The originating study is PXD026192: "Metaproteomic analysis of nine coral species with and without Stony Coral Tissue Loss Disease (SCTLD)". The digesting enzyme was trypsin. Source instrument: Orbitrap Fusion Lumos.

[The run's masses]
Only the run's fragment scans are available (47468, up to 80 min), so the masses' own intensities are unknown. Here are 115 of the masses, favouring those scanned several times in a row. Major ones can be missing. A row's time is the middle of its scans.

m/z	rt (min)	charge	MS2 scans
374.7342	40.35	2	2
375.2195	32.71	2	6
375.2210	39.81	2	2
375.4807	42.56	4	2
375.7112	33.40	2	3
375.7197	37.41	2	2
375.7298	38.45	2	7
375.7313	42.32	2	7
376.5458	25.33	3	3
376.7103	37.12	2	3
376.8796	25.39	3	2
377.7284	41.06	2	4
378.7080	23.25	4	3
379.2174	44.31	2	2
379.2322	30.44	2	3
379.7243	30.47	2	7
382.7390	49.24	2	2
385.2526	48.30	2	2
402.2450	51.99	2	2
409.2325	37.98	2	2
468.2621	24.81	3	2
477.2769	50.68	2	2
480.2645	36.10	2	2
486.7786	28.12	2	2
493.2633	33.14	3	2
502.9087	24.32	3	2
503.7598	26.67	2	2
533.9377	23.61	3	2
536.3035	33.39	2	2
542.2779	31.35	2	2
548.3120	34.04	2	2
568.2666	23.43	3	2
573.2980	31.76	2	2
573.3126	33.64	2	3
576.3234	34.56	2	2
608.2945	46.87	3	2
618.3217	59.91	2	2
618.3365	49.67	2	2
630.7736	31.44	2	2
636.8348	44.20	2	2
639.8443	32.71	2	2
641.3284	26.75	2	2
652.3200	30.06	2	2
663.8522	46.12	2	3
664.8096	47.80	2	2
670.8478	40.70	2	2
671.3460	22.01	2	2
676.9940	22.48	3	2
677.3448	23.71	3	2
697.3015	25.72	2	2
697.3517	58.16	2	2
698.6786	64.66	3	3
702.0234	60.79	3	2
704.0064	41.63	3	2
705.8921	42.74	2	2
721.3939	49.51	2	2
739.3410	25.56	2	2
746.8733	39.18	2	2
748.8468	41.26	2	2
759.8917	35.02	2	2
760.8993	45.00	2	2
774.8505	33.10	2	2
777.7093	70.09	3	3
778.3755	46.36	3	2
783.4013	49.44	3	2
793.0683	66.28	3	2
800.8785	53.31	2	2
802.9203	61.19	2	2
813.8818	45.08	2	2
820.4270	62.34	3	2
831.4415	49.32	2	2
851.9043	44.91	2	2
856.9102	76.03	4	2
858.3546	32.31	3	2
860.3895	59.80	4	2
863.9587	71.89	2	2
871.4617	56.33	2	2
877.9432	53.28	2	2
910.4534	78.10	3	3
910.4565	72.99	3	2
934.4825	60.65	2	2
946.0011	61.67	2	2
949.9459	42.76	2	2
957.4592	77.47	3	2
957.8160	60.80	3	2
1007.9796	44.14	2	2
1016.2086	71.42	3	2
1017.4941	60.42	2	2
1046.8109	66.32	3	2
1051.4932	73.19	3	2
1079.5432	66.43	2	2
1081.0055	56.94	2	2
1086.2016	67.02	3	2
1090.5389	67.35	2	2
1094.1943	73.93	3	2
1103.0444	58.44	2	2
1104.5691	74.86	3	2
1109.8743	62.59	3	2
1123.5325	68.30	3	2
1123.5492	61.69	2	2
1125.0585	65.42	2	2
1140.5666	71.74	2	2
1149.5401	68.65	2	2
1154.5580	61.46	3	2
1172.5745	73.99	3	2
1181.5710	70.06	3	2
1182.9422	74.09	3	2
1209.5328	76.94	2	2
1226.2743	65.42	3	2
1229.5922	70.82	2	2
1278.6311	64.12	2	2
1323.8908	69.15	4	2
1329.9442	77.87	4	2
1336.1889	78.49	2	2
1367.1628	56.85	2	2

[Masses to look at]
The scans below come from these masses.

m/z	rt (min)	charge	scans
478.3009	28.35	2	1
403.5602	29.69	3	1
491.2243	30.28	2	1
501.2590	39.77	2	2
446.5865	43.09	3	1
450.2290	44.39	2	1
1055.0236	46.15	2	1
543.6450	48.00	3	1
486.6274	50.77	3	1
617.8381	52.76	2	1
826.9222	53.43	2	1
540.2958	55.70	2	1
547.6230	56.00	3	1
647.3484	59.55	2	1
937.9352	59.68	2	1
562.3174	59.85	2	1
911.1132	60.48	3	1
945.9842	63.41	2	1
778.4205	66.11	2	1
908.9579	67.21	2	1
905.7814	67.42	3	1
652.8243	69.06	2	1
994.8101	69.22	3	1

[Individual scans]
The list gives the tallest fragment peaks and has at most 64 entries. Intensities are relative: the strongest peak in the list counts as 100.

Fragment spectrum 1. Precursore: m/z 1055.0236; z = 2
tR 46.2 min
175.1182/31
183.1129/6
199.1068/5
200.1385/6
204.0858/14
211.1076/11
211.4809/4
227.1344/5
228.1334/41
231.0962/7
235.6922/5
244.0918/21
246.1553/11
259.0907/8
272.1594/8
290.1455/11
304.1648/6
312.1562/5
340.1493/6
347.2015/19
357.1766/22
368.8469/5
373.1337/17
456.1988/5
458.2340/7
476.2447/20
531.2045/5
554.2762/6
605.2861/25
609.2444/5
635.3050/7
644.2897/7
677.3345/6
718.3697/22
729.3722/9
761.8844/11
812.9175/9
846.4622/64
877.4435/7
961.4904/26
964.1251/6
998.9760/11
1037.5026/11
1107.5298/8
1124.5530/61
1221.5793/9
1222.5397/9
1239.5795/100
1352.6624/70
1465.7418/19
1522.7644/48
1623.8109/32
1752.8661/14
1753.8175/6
Fragment annotation: y1 (175.1182); a2 (200.1385); b2-NH3 (211.1076); b2 (228.1334); internal-ET (231.0962); internal-NE (244.0918); y2 (246.1553); internal-EE (259.0907); internal-TGL (272.1594); b3-NH3 (340.1493); y3 (347.2015); b3 (357.1766); internal-NEE (373.1337); y4-H2O (458.2340); y4 (476.2447); y5 (605.2861); b6 (644.2897); y6 (718.3697); y13²⁺ (761.8844); y7 (846.4622); y8 (961.4904); y9-NH3 (1107.5298); y9 (1124.5530); y10-H2O (1221.5793); y10-NH3 (1222.5397); y10 (1239.5795); y11 (1352.6624); y12 (1465.7418); y13 (1522.7644); y14 (1623.8109); y15 (1752.8661)
Match: LNEETGLIDYDKLEETAR
Assignment confidence: 99%

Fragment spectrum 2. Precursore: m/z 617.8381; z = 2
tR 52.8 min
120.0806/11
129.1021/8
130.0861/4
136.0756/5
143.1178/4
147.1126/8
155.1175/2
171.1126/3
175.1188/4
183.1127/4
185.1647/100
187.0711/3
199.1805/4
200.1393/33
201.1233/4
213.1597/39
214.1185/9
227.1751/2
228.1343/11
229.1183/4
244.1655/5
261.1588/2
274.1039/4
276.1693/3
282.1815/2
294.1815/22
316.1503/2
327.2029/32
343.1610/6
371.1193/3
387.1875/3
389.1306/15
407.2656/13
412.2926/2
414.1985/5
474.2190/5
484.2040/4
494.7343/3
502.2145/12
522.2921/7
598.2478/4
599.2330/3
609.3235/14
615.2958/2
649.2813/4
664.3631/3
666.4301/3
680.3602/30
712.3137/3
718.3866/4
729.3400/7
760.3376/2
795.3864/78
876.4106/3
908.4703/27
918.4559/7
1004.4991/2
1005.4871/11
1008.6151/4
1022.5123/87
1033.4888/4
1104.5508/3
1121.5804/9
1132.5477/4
Fragment annotation: imm F (120.0806); y1-H2O (129.1021); y1-NH3 (130.0861); y1 (147.1126); a2 (185.1647); internal-DA (187.0711); internal-NI-CO (200.1393); internal-ID-CO (201.1233); b2 (213.1597); internal-VN (214.1185); internal-NI (228.1343); internal-ID (229.1183); internal-IF (261.1588); internal-DAS (274.1039); y2-H2O (276.1693); y2 (294.1815); internal-SDI (316.1503); b3 (327.2029); internal-NID (343.1610); internal-IDAS (387.1875); internal-DASD (389.1306); y3 (407.2656); internal-NIDA (414.1985); y4 (522.2921); y5 (609.3235); y6 (680.3602); y7 (795.3864); y8 (908.4703); y9-H2O (1004.4991); y9-NH3 (1005.4871); y9 (1022.5123); y10-NH3 (1104.5508); y10 (1121.5804)
Match: LVNIDASDIFK
Assignment confidence: 99%

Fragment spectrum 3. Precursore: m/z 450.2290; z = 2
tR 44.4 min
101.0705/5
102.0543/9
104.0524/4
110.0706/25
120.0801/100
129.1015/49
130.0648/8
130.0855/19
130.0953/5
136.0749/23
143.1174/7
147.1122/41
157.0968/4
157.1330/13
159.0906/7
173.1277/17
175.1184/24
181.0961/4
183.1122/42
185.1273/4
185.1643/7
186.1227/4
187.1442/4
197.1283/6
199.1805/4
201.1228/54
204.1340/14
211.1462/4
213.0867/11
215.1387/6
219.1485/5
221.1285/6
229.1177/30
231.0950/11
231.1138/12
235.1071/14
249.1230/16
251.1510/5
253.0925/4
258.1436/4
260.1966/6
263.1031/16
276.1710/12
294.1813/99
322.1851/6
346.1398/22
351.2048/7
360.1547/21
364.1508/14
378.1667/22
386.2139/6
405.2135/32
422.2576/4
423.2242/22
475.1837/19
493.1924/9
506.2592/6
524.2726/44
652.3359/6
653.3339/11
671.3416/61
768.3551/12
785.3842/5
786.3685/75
Fragment annotation: imm E (102.0543); imm F (120.0801); y1-H2O (129.1015); y1-NH3 (130.0855); y1 (147.1122); a2 (201.1228); internal-FT-CO (221.1285); b2 (229.1177); internal-FT-H2O (231.1138); internal-DF-CO (235.1071); internal-FT (249.1230); internal-DF (263.1031); y2-H2O (276.1710); y2 (294.1813); internal-DFT-H2O (346.1398); internal-FTE-H2O (360.1547); internal-DFT (364.1508); internal-FTE (378.1667); y3-H2O (405.2135); y3 (423.2242); internal-DFTE (493.1924); y4-H2O (506.2592); y4 (524.2726); y5-H2O (653.3339); y5 (671.3416); y6-H2O (768.3551); y6 (786.3685)
Match: LDFTEFK
Assignment confidence: 98%

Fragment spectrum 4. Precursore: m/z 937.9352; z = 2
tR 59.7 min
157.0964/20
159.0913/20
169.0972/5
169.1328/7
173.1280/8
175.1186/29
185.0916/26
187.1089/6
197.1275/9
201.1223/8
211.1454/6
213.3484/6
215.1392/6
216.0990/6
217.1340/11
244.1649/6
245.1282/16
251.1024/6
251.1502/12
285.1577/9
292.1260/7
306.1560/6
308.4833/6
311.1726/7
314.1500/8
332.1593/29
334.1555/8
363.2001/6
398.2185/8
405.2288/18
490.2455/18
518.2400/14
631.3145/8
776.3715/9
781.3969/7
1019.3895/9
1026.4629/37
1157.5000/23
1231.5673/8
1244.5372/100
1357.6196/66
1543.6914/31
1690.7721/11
Fragment annotation: a2 (157.0964); imm W (159.0913); internal-LS-CO (173.1280); y1 (175.1186); b2 (185.0916); internal-LS (201.1223); internal-PF-CO (217.1340); internal-PF (245.1282); internal-SY (251.1024); internal-YQ (292.1260); b3-H2O (314.1500); b3 (332.1593); internal-FW (334.1555); y3 (405.2288); a4 (490.2455); b4 (518.2400); b5 (631.3145); y6 (776.3715); y8 (1026.4629); y9 (1157.5000); y10 (1244.5372); y11 (1357.6196); y12 (1543.6914); y13 (1690.7721)
Match: SPFWLSMSYQQDMVR
Assignment confidence: 99%

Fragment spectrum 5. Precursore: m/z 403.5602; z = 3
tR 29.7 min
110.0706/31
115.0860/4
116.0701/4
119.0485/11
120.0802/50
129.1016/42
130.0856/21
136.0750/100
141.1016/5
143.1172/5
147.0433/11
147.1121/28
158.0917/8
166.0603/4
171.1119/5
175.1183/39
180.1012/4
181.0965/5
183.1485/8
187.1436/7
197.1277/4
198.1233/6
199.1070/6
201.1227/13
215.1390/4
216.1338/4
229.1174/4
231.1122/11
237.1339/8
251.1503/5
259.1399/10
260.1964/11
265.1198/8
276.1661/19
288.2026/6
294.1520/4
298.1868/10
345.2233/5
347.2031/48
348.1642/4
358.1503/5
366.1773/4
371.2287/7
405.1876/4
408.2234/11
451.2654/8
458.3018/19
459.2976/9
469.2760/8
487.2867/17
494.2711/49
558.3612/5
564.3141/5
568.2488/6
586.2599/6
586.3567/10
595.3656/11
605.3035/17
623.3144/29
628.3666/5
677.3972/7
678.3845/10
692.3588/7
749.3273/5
Fragment annotation: imm F (120.0802); y1-NH3 (158.0917); y1 (175.1183); b2-H2O (198.1233); b2-NH3 (199.1070); b2 (216.1338); y2-NH3 (259.1399); y2 (276.1661); y3 (347.2031); internal-TIGV (371.2287); b5-H2O (469.2760); b5 (487.2867); y4 (494.2711); a6 (558.3612); b6 (586.3567); y5-H2O (605.3035); y5 (623.3144)
Match: KSTIGVEFATR
Assignment confidence: 99%

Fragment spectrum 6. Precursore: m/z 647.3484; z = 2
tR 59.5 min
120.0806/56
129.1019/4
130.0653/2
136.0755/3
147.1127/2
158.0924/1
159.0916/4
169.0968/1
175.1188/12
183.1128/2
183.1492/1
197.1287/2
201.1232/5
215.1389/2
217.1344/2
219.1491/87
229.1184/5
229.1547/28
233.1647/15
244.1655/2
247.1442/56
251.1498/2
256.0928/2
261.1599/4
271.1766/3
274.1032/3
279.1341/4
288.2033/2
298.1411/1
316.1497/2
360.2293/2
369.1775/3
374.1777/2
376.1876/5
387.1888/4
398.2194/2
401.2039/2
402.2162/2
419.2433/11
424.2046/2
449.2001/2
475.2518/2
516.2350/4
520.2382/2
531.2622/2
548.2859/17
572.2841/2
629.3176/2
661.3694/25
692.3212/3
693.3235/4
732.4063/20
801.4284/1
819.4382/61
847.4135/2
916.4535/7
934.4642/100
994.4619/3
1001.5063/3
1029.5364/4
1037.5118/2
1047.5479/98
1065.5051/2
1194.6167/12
Fragment annotation: imm F (120.0806); y1-NH3 (158.0924); y1 (175.1188); internal-ID-CO (201.1232); a2 (219.1491); internal-ID (229.1184); internal-FI-CO (233.1647); b2 (247.1442); internal-DSA-H2O (256.0928); internal-FI (261.1599); y2-NH3 (271.1766); internal-DSA (274.1032); y2 (288.2033); internal-IDS-H2O (298.1411); internal-IDS (316.1497); b3 (360.2293); internal-FID (376.1876); internal-IDSA (387.1888); internal-SAIE (401.2039); y3-NH3 (402.2162); y3 (419.2433); b4 (475.2518); y4-NH3 (531.2622); y4 (548.2859); y5 (661.3694); y6 (732.4063); y7-H2O (801.4284); y7 (819.4382); y8-H2O (916.4535); y8 (934.4642); y9-H2O (1029.5364); y9 (1047.5479); y10 (1194.6167)
Match: VFIDSAIEMLR
Assignment confidence: 99%

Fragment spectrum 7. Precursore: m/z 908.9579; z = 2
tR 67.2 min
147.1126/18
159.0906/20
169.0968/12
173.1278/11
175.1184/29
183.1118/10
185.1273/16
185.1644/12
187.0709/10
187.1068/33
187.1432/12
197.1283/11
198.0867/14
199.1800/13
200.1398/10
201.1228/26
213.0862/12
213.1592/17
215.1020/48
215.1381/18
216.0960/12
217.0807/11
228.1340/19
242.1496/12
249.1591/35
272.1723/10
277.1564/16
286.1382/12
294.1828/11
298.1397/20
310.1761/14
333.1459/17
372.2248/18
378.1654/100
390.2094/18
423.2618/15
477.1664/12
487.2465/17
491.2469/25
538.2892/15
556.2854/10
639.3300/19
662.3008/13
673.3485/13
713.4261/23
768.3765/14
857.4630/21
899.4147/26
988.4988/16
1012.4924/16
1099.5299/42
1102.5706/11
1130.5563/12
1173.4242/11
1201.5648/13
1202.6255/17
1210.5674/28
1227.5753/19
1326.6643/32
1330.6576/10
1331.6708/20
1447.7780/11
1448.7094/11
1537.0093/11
Fragment annotation: y1 (147.1126); a2 (187.1068); b2 (215.1020); y2 (310.1761); b3 (378.1654); y3 (423.2618); internal-METD (477.1664); b4 (491.2469); y4 (538.2892); y5 (639.3300); y6 (768.3765); y7 (899.4147); y8 (1012.4924); y9 (1099.5299); y10-NH3 (1210.5674); y10 (1227.5753); y11 (1326.6643)
Match: DVYIVQSLMETDLYK
Assignment confidence: 99%

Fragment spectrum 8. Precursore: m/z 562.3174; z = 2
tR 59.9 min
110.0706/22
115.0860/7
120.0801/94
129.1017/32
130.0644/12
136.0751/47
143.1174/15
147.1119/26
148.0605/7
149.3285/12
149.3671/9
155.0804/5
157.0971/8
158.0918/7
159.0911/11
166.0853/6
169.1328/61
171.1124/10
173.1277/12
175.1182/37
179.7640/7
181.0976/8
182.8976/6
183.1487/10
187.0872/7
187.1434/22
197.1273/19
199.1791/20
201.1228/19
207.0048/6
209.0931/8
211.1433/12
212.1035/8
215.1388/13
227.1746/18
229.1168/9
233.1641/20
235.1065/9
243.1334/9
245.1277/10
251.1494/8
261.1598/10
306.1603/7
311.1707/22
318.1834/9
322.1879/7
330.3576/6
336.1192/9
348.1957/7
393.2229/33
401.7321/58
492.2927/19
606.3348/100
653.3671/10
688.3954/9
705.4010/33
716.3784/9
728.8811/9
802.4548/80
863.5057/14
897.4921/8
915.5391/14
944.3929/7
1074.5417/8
Fragment annotation: imm F (120.0801); internal-VA-CO (143.1174); y1-NH3 (158.0918); internal-PV-CO (169.1328); internal-VA (171.1124); y1 (175.1182); a2 (181.0976); internal-PL-CO (183.1487); internal-PV (197.1273); b2 (209.0931); internal-PL (211.1433); internal-PVN (311.1707); internal-VAF (318.1834); y2 (322.1879); y3 (393.2229); y7²⁺ (401.7321); y4 (492.2927); y5 (606.3348); y6 (705.4010); b8 (802.4548); y8 (915.5391)
Match: (-17.03)-QPLPVNVAFR
Assignment confidence: 99%

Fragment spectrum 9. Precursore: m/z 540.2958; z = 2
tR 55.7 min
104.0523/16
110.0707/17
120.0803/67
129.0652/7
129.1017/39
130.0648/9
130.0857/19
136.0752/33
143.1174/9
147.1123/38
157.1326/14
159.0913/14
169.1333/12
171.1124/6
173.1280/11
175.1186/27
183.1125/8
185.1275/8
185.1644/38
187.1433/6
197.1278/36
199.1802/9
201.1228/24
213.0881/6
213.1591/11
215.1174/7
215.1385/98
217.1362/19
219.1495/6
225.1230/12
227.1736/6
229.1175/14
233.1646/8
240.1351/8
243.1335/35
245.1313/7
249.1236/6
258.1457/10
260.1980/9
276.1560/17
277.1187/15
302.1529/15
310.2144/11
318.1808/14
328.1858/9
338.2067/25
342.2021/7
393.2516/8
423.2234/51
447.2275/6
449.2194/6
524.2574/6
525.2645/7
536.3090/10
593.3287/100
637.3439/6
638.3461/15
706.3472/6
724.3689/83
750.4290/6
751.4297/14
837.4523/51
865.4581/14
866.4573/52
Fragment annotation: imm M (104.0523); imm F (120.0803); y1-H2O (129.1017); y1-NH3 (130.0857); internal-GI-CO (143.1174); y1 (147.1123); internal-GI (171.1124); internal-LL-CO (199.1802); a2 (215.1385); internal-LM-CO (217.1362); b2-H2O (225.1230); internal-LL (227.1736); b2 (243.1335); internal-LM (245.1313); internal-FE-CO (249.1236); y2-H2O (258.1457); y2 (276.1560); internal-FE (277.1187); internal-LMG (302.1529); internal-GIF (318.1808); b3-H2O (338.2067); y3 (423.2234); internal-MGIF (449.2194); y4 (536.3090); y5 (593.3287); y6 (724.3689); y7 (837.4523)
Match: ELLMGIFEK
Assignment confidence: 99%

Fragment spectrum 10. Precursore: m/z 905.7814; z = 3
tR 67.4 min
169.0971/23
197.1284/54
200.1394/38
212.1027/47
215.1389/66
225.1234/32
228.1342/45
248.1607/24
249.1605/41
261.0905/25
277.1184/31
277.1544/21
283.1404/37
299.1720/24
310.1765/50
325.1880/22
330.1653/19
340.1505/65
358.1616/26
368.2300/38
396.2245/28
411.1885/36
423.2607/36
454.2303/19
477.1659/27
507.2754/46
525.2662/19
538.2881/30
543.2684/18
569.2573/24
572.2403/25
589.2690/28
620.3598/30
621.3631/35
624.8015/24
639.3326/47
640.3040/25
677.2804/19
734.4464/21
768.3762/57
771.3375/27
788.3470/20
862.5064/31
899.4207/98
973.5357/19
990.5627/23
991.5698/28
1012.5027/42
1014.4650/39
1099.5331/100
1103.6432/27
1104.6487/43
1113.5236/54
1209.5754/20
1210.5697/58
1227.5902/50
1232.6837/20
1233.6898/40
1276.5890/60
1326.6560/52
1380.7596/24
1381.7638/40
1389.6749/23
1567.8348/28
Fragment annotation: none
Match: unidentified

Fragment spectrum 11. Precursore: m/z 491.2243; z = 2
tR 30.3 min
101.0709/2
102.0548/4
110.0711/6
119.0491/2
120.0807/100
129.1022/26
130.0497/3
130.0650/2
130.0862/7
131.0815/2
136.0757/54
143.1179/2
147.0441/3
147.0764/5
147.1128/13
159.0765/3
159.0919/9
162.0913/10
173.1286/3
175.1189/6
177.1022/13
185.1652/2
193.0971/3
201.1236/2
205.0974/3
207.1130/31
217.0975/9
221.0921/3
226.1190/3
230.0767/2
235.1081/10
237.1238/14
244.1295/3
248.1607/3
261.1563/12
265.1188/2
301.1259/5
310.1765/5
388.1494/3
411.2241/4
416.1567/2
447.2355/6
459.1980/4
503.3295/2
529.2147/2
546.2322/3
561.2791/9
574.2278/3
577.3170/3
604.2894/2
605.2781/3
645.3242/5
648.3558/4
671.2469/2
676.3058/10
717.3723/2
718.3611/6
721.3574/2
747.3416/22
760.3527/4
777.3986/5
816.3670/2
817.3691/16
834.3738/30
Fragment annotation: imm F (120.0807); y1-H2O (129.1022); y1-NH3 (130.0862); internal-SA-CO (131.0815); y1 (147.1128); internal-SA (159.0765); imm W (159.0919); a2 (207.1130); b2-H2O (217.0975); internal-DN (230.0767); b2 (235.1081); y2-NH3 (244.1295); y2 (261.1563); internal-SADN (388.1494); internal-DNW (416.1567); y3 (447.2355); y4 (561.2791); y5 (676.3058); y6 (747.3416); y7-H2O (816.3670); y7 (834.3738)
Match: FSADNWNK
Assignment confidence: 99%

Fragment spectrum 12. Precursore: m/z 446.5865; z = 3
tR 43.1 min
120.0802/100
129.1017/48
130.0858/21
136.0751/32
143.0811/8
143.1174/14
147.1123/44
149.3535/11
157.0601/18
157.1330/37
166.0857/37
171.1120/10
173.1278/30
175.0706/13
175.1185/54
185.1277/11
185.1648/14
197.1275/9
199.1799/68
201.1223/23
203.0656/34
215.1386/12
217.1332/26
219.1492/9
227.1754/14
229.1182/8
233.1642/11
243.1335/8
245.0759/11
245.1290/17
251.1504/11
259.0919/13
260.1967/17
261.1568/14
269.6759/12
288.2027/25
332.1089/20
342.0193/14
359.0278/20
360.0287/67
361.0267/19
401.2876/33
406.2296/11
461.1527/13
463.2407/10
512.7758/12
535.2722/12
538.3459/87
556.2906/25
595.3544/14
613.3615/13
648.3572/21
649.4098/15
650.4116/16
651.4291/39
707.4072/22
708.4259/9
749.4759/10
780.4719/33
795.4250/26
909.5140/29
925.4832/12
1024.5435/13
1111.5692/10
Fragment annotation: none
Match: no reliable match

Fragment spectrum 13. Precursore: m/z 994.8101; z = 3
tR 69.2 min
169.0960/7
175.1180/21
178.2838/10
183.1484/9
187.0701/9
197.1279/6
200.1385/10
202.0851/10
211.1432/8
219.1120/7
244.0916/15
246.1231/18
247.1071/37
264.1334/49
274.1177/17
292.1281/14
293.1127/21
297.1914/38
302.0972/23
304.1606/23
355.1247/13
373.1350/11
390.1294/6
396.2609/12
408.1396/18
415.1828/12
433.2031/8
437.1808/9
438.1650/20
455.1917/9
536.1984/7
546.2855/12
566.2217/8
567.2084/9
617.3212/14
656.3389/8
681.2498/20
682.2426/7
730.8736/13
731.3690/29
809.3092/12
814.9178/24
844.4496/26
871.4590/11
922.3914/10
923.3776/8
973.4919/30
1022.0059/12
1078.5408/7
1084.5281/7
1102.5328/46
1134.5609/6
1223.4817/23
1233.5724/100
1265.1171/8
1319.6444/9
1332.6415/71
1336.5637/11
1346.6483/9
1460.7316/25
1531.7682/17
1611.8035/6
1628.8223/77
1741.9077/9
Fragment annotation: y1 (175.1180); a2 (264.1334); b2-H2O (274.1177); b2 (292.1281); y2 (304.1606); y3 (433.2031); b3-H2O (437.1808); b3-NH3 (438.1650); b3 (455.1917); y4 (546.2855); b4-H2O (566.2217); b4-NH3 (567.2084); y5 (617.3212); y6 (731.3690); y7 (844.4496); y8 (973.4919); b10-H2O (1223.4817); b11-H2O (1336.5637)
Match: QYYEEQLGDDLPNAVRDELNALEER as its M+3 isotope
Assignment confidence: 80%
Lower-ranked matches: QYYEEQLGDDLPN(+0.98)AVRDELNALEER as its M+2 isotope (confidence 5%)

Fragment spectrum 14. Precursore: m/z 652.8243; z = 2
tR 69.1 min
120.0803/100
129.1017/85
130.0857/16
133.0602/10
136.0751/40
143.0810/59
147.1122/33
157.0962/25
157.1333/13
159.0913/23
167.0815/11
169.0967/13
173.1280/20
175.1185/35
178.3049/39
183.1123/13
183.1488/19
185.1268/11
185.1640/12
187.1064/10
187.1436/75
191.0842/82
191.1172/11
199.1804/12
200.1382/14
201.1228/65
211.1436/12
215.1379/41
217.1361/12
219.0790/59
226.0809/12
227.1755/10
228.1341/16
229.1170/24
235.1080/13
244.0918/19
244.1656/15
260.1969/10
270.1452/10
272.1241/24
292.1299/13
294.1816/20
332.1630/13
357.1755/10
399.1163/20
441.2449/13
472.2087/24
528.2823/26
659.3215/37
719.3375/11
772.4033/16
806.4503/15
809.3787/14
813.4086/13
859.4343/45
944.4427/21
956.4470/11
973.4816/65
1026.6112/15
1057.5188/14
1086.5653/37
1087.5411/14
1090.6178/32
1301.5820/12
Fragment annotation: imm F (120.0803); y1-H2O (129.1017); y1-NH3 (130.0857); y1 (147.1122); a2 (191.0842); b2 (219.0790); y2 (294.1816); b3 (332.1630); y3 (441.2449); y4 (528.2823); y5 (659.3215); y6 (772.4033); y7 (859.4343); y8-NH3 (956.4470); y8 (973.4816); y9 (1086.5653)
Match: SMLNSLMSFFK
Assignment confidence: 99%

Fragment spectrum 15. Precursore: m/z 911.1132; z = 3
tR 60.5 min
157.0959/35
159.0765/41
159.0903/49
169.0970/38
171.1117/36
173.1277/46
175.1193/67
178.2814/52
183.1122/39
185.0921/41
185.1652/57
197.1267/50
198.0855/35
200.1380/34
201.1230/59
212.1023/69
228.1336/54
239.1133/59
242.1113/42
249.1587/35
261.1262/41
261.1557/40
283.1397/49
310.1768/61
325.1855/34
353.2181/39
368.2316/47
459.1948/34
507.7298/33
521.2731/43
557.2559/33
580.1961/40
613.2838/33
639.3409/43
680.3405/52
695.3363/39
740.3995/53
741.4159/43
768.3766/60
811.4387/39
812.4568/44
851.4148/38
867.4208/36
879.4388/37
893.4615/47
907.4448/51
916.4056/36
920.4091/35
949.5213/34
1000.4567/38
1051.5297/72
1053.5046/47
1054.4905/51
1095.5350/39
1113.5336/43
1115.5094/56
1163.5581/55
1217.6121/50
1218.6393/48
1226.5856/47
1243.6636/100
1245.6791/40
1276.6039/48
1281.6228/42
Fragment annotation: none
Match: no peptide assigned

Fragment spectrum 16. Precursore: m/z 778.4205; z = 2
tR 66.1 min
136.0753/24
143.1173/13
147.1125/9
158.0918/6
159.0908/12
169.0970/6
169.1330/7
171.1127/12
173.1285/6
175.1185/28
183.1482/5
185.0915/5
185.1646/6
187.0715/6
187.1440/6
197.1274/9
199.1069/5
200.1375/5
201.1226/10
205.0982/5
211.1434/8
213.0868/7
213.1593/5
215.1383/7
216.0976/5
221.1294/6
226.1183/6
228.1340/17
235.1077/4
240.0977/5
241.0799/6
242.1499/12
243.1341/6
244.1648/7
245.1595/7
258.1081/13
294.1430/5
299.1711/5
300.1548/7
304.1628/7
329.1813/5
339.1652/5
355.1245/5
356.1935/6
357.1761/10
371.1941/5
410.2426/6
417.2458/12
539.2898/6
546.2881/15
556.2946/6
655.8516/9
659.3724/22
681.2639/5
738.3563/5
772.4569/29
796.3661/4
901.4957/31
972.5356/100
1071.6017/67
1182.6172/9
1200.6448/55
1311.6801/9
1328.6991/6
Fragment annotation: internal-GL-CO (143.1173); y1-NH3 (158.0918); internal-GL (171.1127); y1 (175.1185); a3 (200.1375); internal-EL-CO (215.1383); b3 (228.1340); internal-QE-H2O (240.0977); internal-LQ (242.1499); internal-EL (243.1341); internal-QE (258.1081); internal-GLQ (299.1711); internal-EVA (300.1548); y2 (304.1628); b4-NH3 (339.1652); b4 (356.1935); internal-QEV (357.1761); internal-LQE (371.1941); y3 (417.2458); y4 (546.2881); y11-H2O²⁺ (655.8516); y5 (659.3724); y6 (772.4569); y7 (901.4957); y8 (972.5356); y9 (1071.6017); y10 (1200.6448); y11-NH3 (1311.6801); y11 (1328.6991)
Match: GGLQEVAELLELER
Assignment confidence: 99%

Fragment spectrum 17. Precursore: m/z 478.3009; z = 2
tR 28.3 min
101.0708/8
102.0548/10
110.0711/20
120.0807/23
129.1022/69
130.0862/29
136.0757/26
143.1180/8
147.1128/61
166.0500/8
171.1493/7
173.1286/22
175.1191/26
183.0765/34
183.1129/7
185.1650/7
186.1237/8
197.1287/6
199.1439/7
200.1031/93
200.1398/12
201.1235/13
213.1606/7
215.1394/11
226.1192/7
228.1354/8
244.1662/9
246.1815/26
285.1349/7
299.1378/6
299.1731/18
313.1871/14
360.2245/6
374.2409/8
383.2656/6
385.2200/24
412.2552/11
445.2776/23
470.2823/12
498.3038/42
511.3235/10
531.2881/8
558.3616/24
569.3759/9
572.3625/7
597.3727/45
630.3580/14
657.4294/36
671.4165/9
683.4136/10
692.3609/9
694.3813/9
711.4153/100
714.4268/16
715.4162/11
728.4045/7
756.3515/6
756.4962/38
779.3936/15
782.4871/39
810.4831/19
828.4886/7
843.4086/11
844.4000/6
Fragment annotation: imm Q (101.0708); y1-H2O (129.1022); y1-NH3 (130.0862); y1 (147.1128); b2-NH3 (183.0765); b2 (200.1031); y2 (246.1815); b3 (299.1731); internal-IAQ (313.1871); y3 (374.2409); internal-VVIA (383.2656); internal-VIAQ (412.2552); y4 (445.2776); b5 (511.3235); y5 (558.3616); y6 (657.4294); y7 (756.4962)
Match: AQVVIAQVK
Assignment confidence: 99%

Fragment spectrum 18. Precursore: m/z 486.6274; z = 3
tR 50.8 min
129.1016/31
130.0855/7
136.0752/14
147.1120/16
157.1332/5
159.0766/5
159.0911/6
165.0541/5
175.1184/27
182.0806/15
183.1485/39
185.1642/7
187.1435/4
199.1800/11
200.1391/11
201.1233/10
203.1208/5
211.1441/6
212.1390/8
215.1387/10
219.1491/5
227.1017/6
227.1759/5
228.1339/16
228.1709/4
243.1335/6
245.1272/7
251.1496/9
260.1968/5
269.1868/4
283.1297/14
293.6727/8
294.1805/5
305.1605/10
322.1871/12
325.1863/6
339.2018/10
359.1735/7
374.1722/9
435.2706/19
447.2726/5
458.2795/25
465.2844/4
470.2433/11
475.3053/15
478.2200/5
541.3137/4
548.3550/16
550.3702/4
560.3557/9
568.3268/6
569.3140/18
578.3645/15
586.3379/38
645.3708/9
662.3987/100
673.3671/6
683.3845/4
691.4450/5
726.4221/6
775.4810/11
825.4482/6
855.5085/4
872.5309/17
Fragment annotation: y1 (175.1184); internal-LI-CO (199.1800); internal-VQ-CO (200.1391); b2-NH3 (211.1441); internal-LI (227.1759); internal-VQ (228.1339); b2 (228.1709); b5²⁺ (293.6727); y2-NH3 (305.1605); y2 (322.1871); internal-VQP (325.1863); internal-QPI (339.2018); internal-MVQ (359.1735); y3 (435.2706); b4 (458.2795); y4 (548.3550); b5-H2O (568.3268); b5-NH3 (569.3140); b5 (586.3379); y5-NH3 (645.3708); y5 (662.3987); b6 (683.3845); y6 (775.4810); y7-NH3 (855.5085); y7 (872.5309)
Match: KVMVQPINLIFR
Assignment confidence: 99%

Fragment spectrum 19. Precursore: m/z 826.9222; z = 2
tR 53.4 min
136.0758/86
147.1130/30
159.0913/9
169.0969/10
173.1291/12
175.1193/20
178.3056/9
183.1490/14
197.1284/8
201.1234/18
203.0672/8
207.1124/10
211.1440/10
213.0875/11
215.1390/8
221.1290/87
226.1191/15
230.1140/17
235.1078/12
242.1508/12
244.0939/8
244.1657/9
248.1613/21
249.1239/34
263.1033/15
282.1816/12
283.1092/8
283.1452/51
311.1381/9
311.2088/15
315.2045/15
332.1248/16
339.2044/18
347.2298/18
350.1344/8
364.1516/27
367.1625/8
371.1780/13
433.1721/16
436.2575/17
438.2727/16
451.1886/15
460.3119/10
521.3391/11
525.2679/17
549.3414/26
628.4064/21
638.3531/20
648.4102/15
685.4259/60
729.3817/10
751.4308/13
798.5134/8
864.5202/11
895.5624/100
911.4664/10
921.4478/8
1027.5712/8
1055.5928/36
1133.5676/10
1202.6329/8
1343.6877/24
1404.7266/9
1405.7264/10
Fragment annotation: y1 (147.1130); internal-PA (169.0969); internal-VT-CO (173.1291); internal-PI-CO (183.1490); internal-VT (201.1234); internal-DS (203.0672); internal-SF-CO (207.1124); internal-PI (211.1440); a2 (221.1290); internal-GPA (226.1191); internal-SF (235.1078); y2 (248.1613); b2 (249.1239); internal-FD (263.1033); internal-PAI (282.1816); internal-FDS-H2O (332.1248); internal-IGPA (339.2044); y3 (347.2298); internal-FDS (350.1344); b3 (364.1516); internal-C(+57.02)PI (371.1780); b4-H2O (433.1721); internal-PIGPA (436.2575); b4 (451.1886); y4 (460.3119); internal-PIGPAI (549.3414); y6 (628.4064); y7 (685.4259); y8 (798.5134); y9 (895.5624); y10 (1055.5928); y13 (1404.7266); y13 iso1 (1405.7264)
Match: TFDSFC(+57.02)PIGPAIVTK
Assignment confidence: 99%

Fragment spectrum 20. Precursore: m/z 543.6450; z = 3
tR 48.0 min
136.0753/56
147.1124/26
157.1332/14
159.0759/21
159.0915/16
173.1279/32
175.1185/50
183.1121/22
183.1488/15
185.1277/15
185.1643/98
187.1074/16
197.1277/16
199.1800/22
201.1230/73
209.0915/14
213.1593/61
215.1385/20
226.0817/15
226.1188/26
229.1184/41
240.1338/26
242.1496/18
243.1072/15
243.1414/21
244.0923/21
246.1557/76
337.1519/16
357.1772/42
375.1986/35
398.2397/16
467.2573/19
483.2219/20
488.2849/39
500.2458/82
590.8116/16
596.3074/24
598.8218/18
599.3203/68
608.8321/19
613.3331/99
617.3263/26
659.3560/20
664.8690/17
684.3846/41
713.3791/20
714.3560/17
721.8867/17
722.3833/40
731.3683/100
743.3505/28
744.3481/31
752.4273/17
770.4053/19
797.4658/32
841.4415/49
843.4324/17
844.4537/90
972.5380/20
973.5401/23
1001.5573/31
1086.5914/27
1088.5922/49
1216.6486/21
Fragment annotation: y1 (147.1124); y3²⁺ (173.1279); a2 (185.1643); b2 (213.1593); y12²⁺ (608.8321); y13²⁺ (659.3560); y6 (684.3846); y7 (797.4658); y9 (1001.5573); y10 (1088.5922); y12 (1216.6486)
Match: VLVTGASGFLAMHVVK
Assignment confidence: 99%

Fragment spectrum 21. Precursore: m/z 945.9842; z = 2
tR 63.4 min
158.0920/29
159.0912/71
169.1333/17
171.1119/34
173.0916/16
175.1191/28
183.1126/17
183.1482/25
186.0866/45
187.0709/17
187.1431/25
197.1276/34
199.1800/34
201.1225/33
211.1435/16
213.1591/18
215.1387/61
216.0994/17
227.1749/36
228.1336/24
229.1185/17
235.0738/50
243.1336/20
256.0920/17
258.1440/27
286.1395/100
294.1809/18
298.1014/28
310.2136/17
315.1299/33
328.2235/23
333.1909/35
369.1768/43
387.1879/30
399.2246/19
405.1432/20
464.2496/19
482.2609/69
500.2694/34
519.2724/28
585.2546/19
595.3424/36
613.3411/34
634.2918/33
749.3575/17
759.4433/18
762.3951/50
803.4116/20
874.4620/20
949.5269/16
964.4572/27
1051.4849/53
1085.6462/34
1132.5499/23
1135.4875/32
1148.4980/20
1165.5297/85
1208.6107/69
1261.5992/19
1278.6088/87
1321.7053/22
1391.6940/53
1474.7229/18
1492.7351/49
Fragment annotation: imm W (159.0912); internal-LT-CO (187.1431); internal-LT-H2O (197.1276); internal-IL-CO (199.1800); internal-DI-CO (201.1225); internal-LT (215.1387); internal-IL (227.1749); internal-LN (228.1336); internal-DI (229.1185); a3 (258.1440); b3 (286.1395); internal-ILT-H2O (310.2136); internal-ILT (328.2235); y2 (333.1909); b4 (399.2246); b5-H2O (482.2609); b5 (500.2694); y3 (519.2724); b6-H2O (595.3424); y4 (634.2918); y5 (762.3951); y13²⁺ (803.4116); y7 (964.4572); y8 (1051.4849); y9-NH3 (1148.4980); y9 (1165.5297); y10-NH3 (1261.5992); y10 (1278.6088); y11 (1391.6940); y12-H2O (1474.7229); y12 (1492.7351)
Match: GDILTLLNSSN(+0.98)KDWWK
Assignment confidence: 98%

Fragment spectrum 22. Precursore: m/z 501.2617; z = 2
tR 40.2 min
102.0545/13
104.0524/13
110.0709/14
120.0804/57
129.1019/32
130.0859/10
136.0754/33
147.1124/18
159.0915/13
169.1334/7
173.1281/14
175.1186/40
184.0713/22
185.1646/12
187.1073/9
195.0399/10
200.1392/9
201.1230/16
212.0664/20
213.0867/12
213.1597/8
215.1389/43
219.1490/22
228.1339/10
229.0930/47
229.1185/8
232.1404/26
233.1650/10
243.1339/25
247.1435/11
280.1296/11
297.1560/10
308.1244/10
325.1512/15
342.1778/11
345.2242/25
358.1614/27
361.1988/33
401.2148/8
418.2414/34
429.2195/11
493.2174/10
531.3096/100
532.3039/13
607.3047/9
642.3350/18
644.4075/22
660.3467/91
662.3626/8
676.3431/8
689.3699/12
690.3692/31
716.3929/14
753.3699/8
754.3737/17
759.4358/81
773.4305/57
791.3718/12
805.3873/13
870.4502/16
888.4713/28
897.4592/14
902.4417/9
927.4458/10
Fragment annotation: imm E (102.0545); imm W (159.0915); y1 (175.1186); b2-NH3 (212.0664); b2 (229.0930); y2 (232.1404); b3-NH3 (325.1512); b3 (342.1778); y3 (345.2242); y5-H2O (642.3350); y5 (660.3467); y6 (773.4305); y7-NH3 (870.4502)
Match: NNLEWLGR
Assignment confidence: 99%

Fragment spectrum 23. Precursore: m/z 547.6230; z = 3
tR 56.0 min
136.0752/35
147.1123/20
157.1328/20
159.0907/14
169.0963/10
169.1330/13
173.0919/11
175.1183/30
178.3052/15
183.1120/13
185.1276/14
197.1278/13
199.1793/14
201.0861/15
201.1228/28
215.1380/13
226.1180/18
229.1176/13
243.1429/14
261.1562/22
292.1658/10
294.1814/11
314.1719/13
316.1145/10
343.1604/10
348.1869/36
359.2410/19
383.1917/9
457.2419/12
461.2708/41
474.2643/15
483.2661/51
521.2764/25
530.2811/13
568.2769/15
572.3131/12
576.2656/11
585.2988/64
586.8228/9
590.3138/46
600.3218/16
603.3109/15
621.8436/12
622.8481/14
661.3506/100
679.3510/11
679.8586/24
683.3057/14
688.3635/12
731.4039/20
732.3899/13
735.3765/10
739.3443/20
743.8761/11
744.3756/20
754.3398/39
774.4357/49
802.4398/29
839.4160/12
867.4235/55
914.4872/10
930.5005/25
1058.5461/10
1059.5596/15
Fragment annotation: imm Y (136.0752); y1 (147.1123); y2-H2O (243.1429); y2 (261.1562); b2 (292.1658); internal-LAE (314.1719); y3 (348.1869); y4 (461.2708); b4 (568.2769); y5 (590.3138); y6 (661.3506); b5 (683.3057); b6 (754.3398); y7 (774.4357); b7 (867.4235)
Match: YKEFDALLAELSNK
Assignment confidence: 99%

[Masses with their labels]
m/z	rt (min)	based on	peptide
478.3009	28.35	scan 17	AQVVIAQVK
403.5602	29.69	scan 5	KSTIGVEFATR
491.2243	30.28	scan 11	FSADNWNK
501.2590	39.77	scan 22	NNLEWLGR
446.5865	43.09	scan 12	not assigned
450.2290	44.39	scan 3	LDFTEFK
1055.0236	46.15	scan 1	LNEETGLIDYDKLEETAR
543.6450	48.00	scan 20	VLVTGASGFLAMHVVK
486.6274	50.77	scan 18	KVMVQPINLIFR
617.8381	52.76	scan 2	LVNIDASDIFK
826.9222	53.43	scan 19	TFDSFC(+57.02)PIGPAIVTK
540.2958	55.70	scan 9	ELLMGIFEK
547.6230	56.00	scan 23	YKEFDALLAELSNK
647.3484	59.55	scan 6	VFIDSAIEMLR
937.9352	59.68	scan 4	SPFWLSMSYQQDMVR
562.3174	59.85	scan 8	(-17.03)-QPLPVNVAFR
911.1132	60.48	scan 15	not assigned
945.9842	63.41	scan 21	GDILTLLNSSN(+0.98)KDWWK
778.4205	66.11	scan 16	GGLQEVAELLELER
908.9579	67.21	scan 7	DVYIVQSLMETDLYK
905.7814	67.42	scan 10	not assigned
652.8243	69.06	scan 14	SMLNSLMSFFK
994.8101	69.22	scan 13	QYYEEQLGDDLPNAVRDELNALEER as its M+3 isotope (uncertain)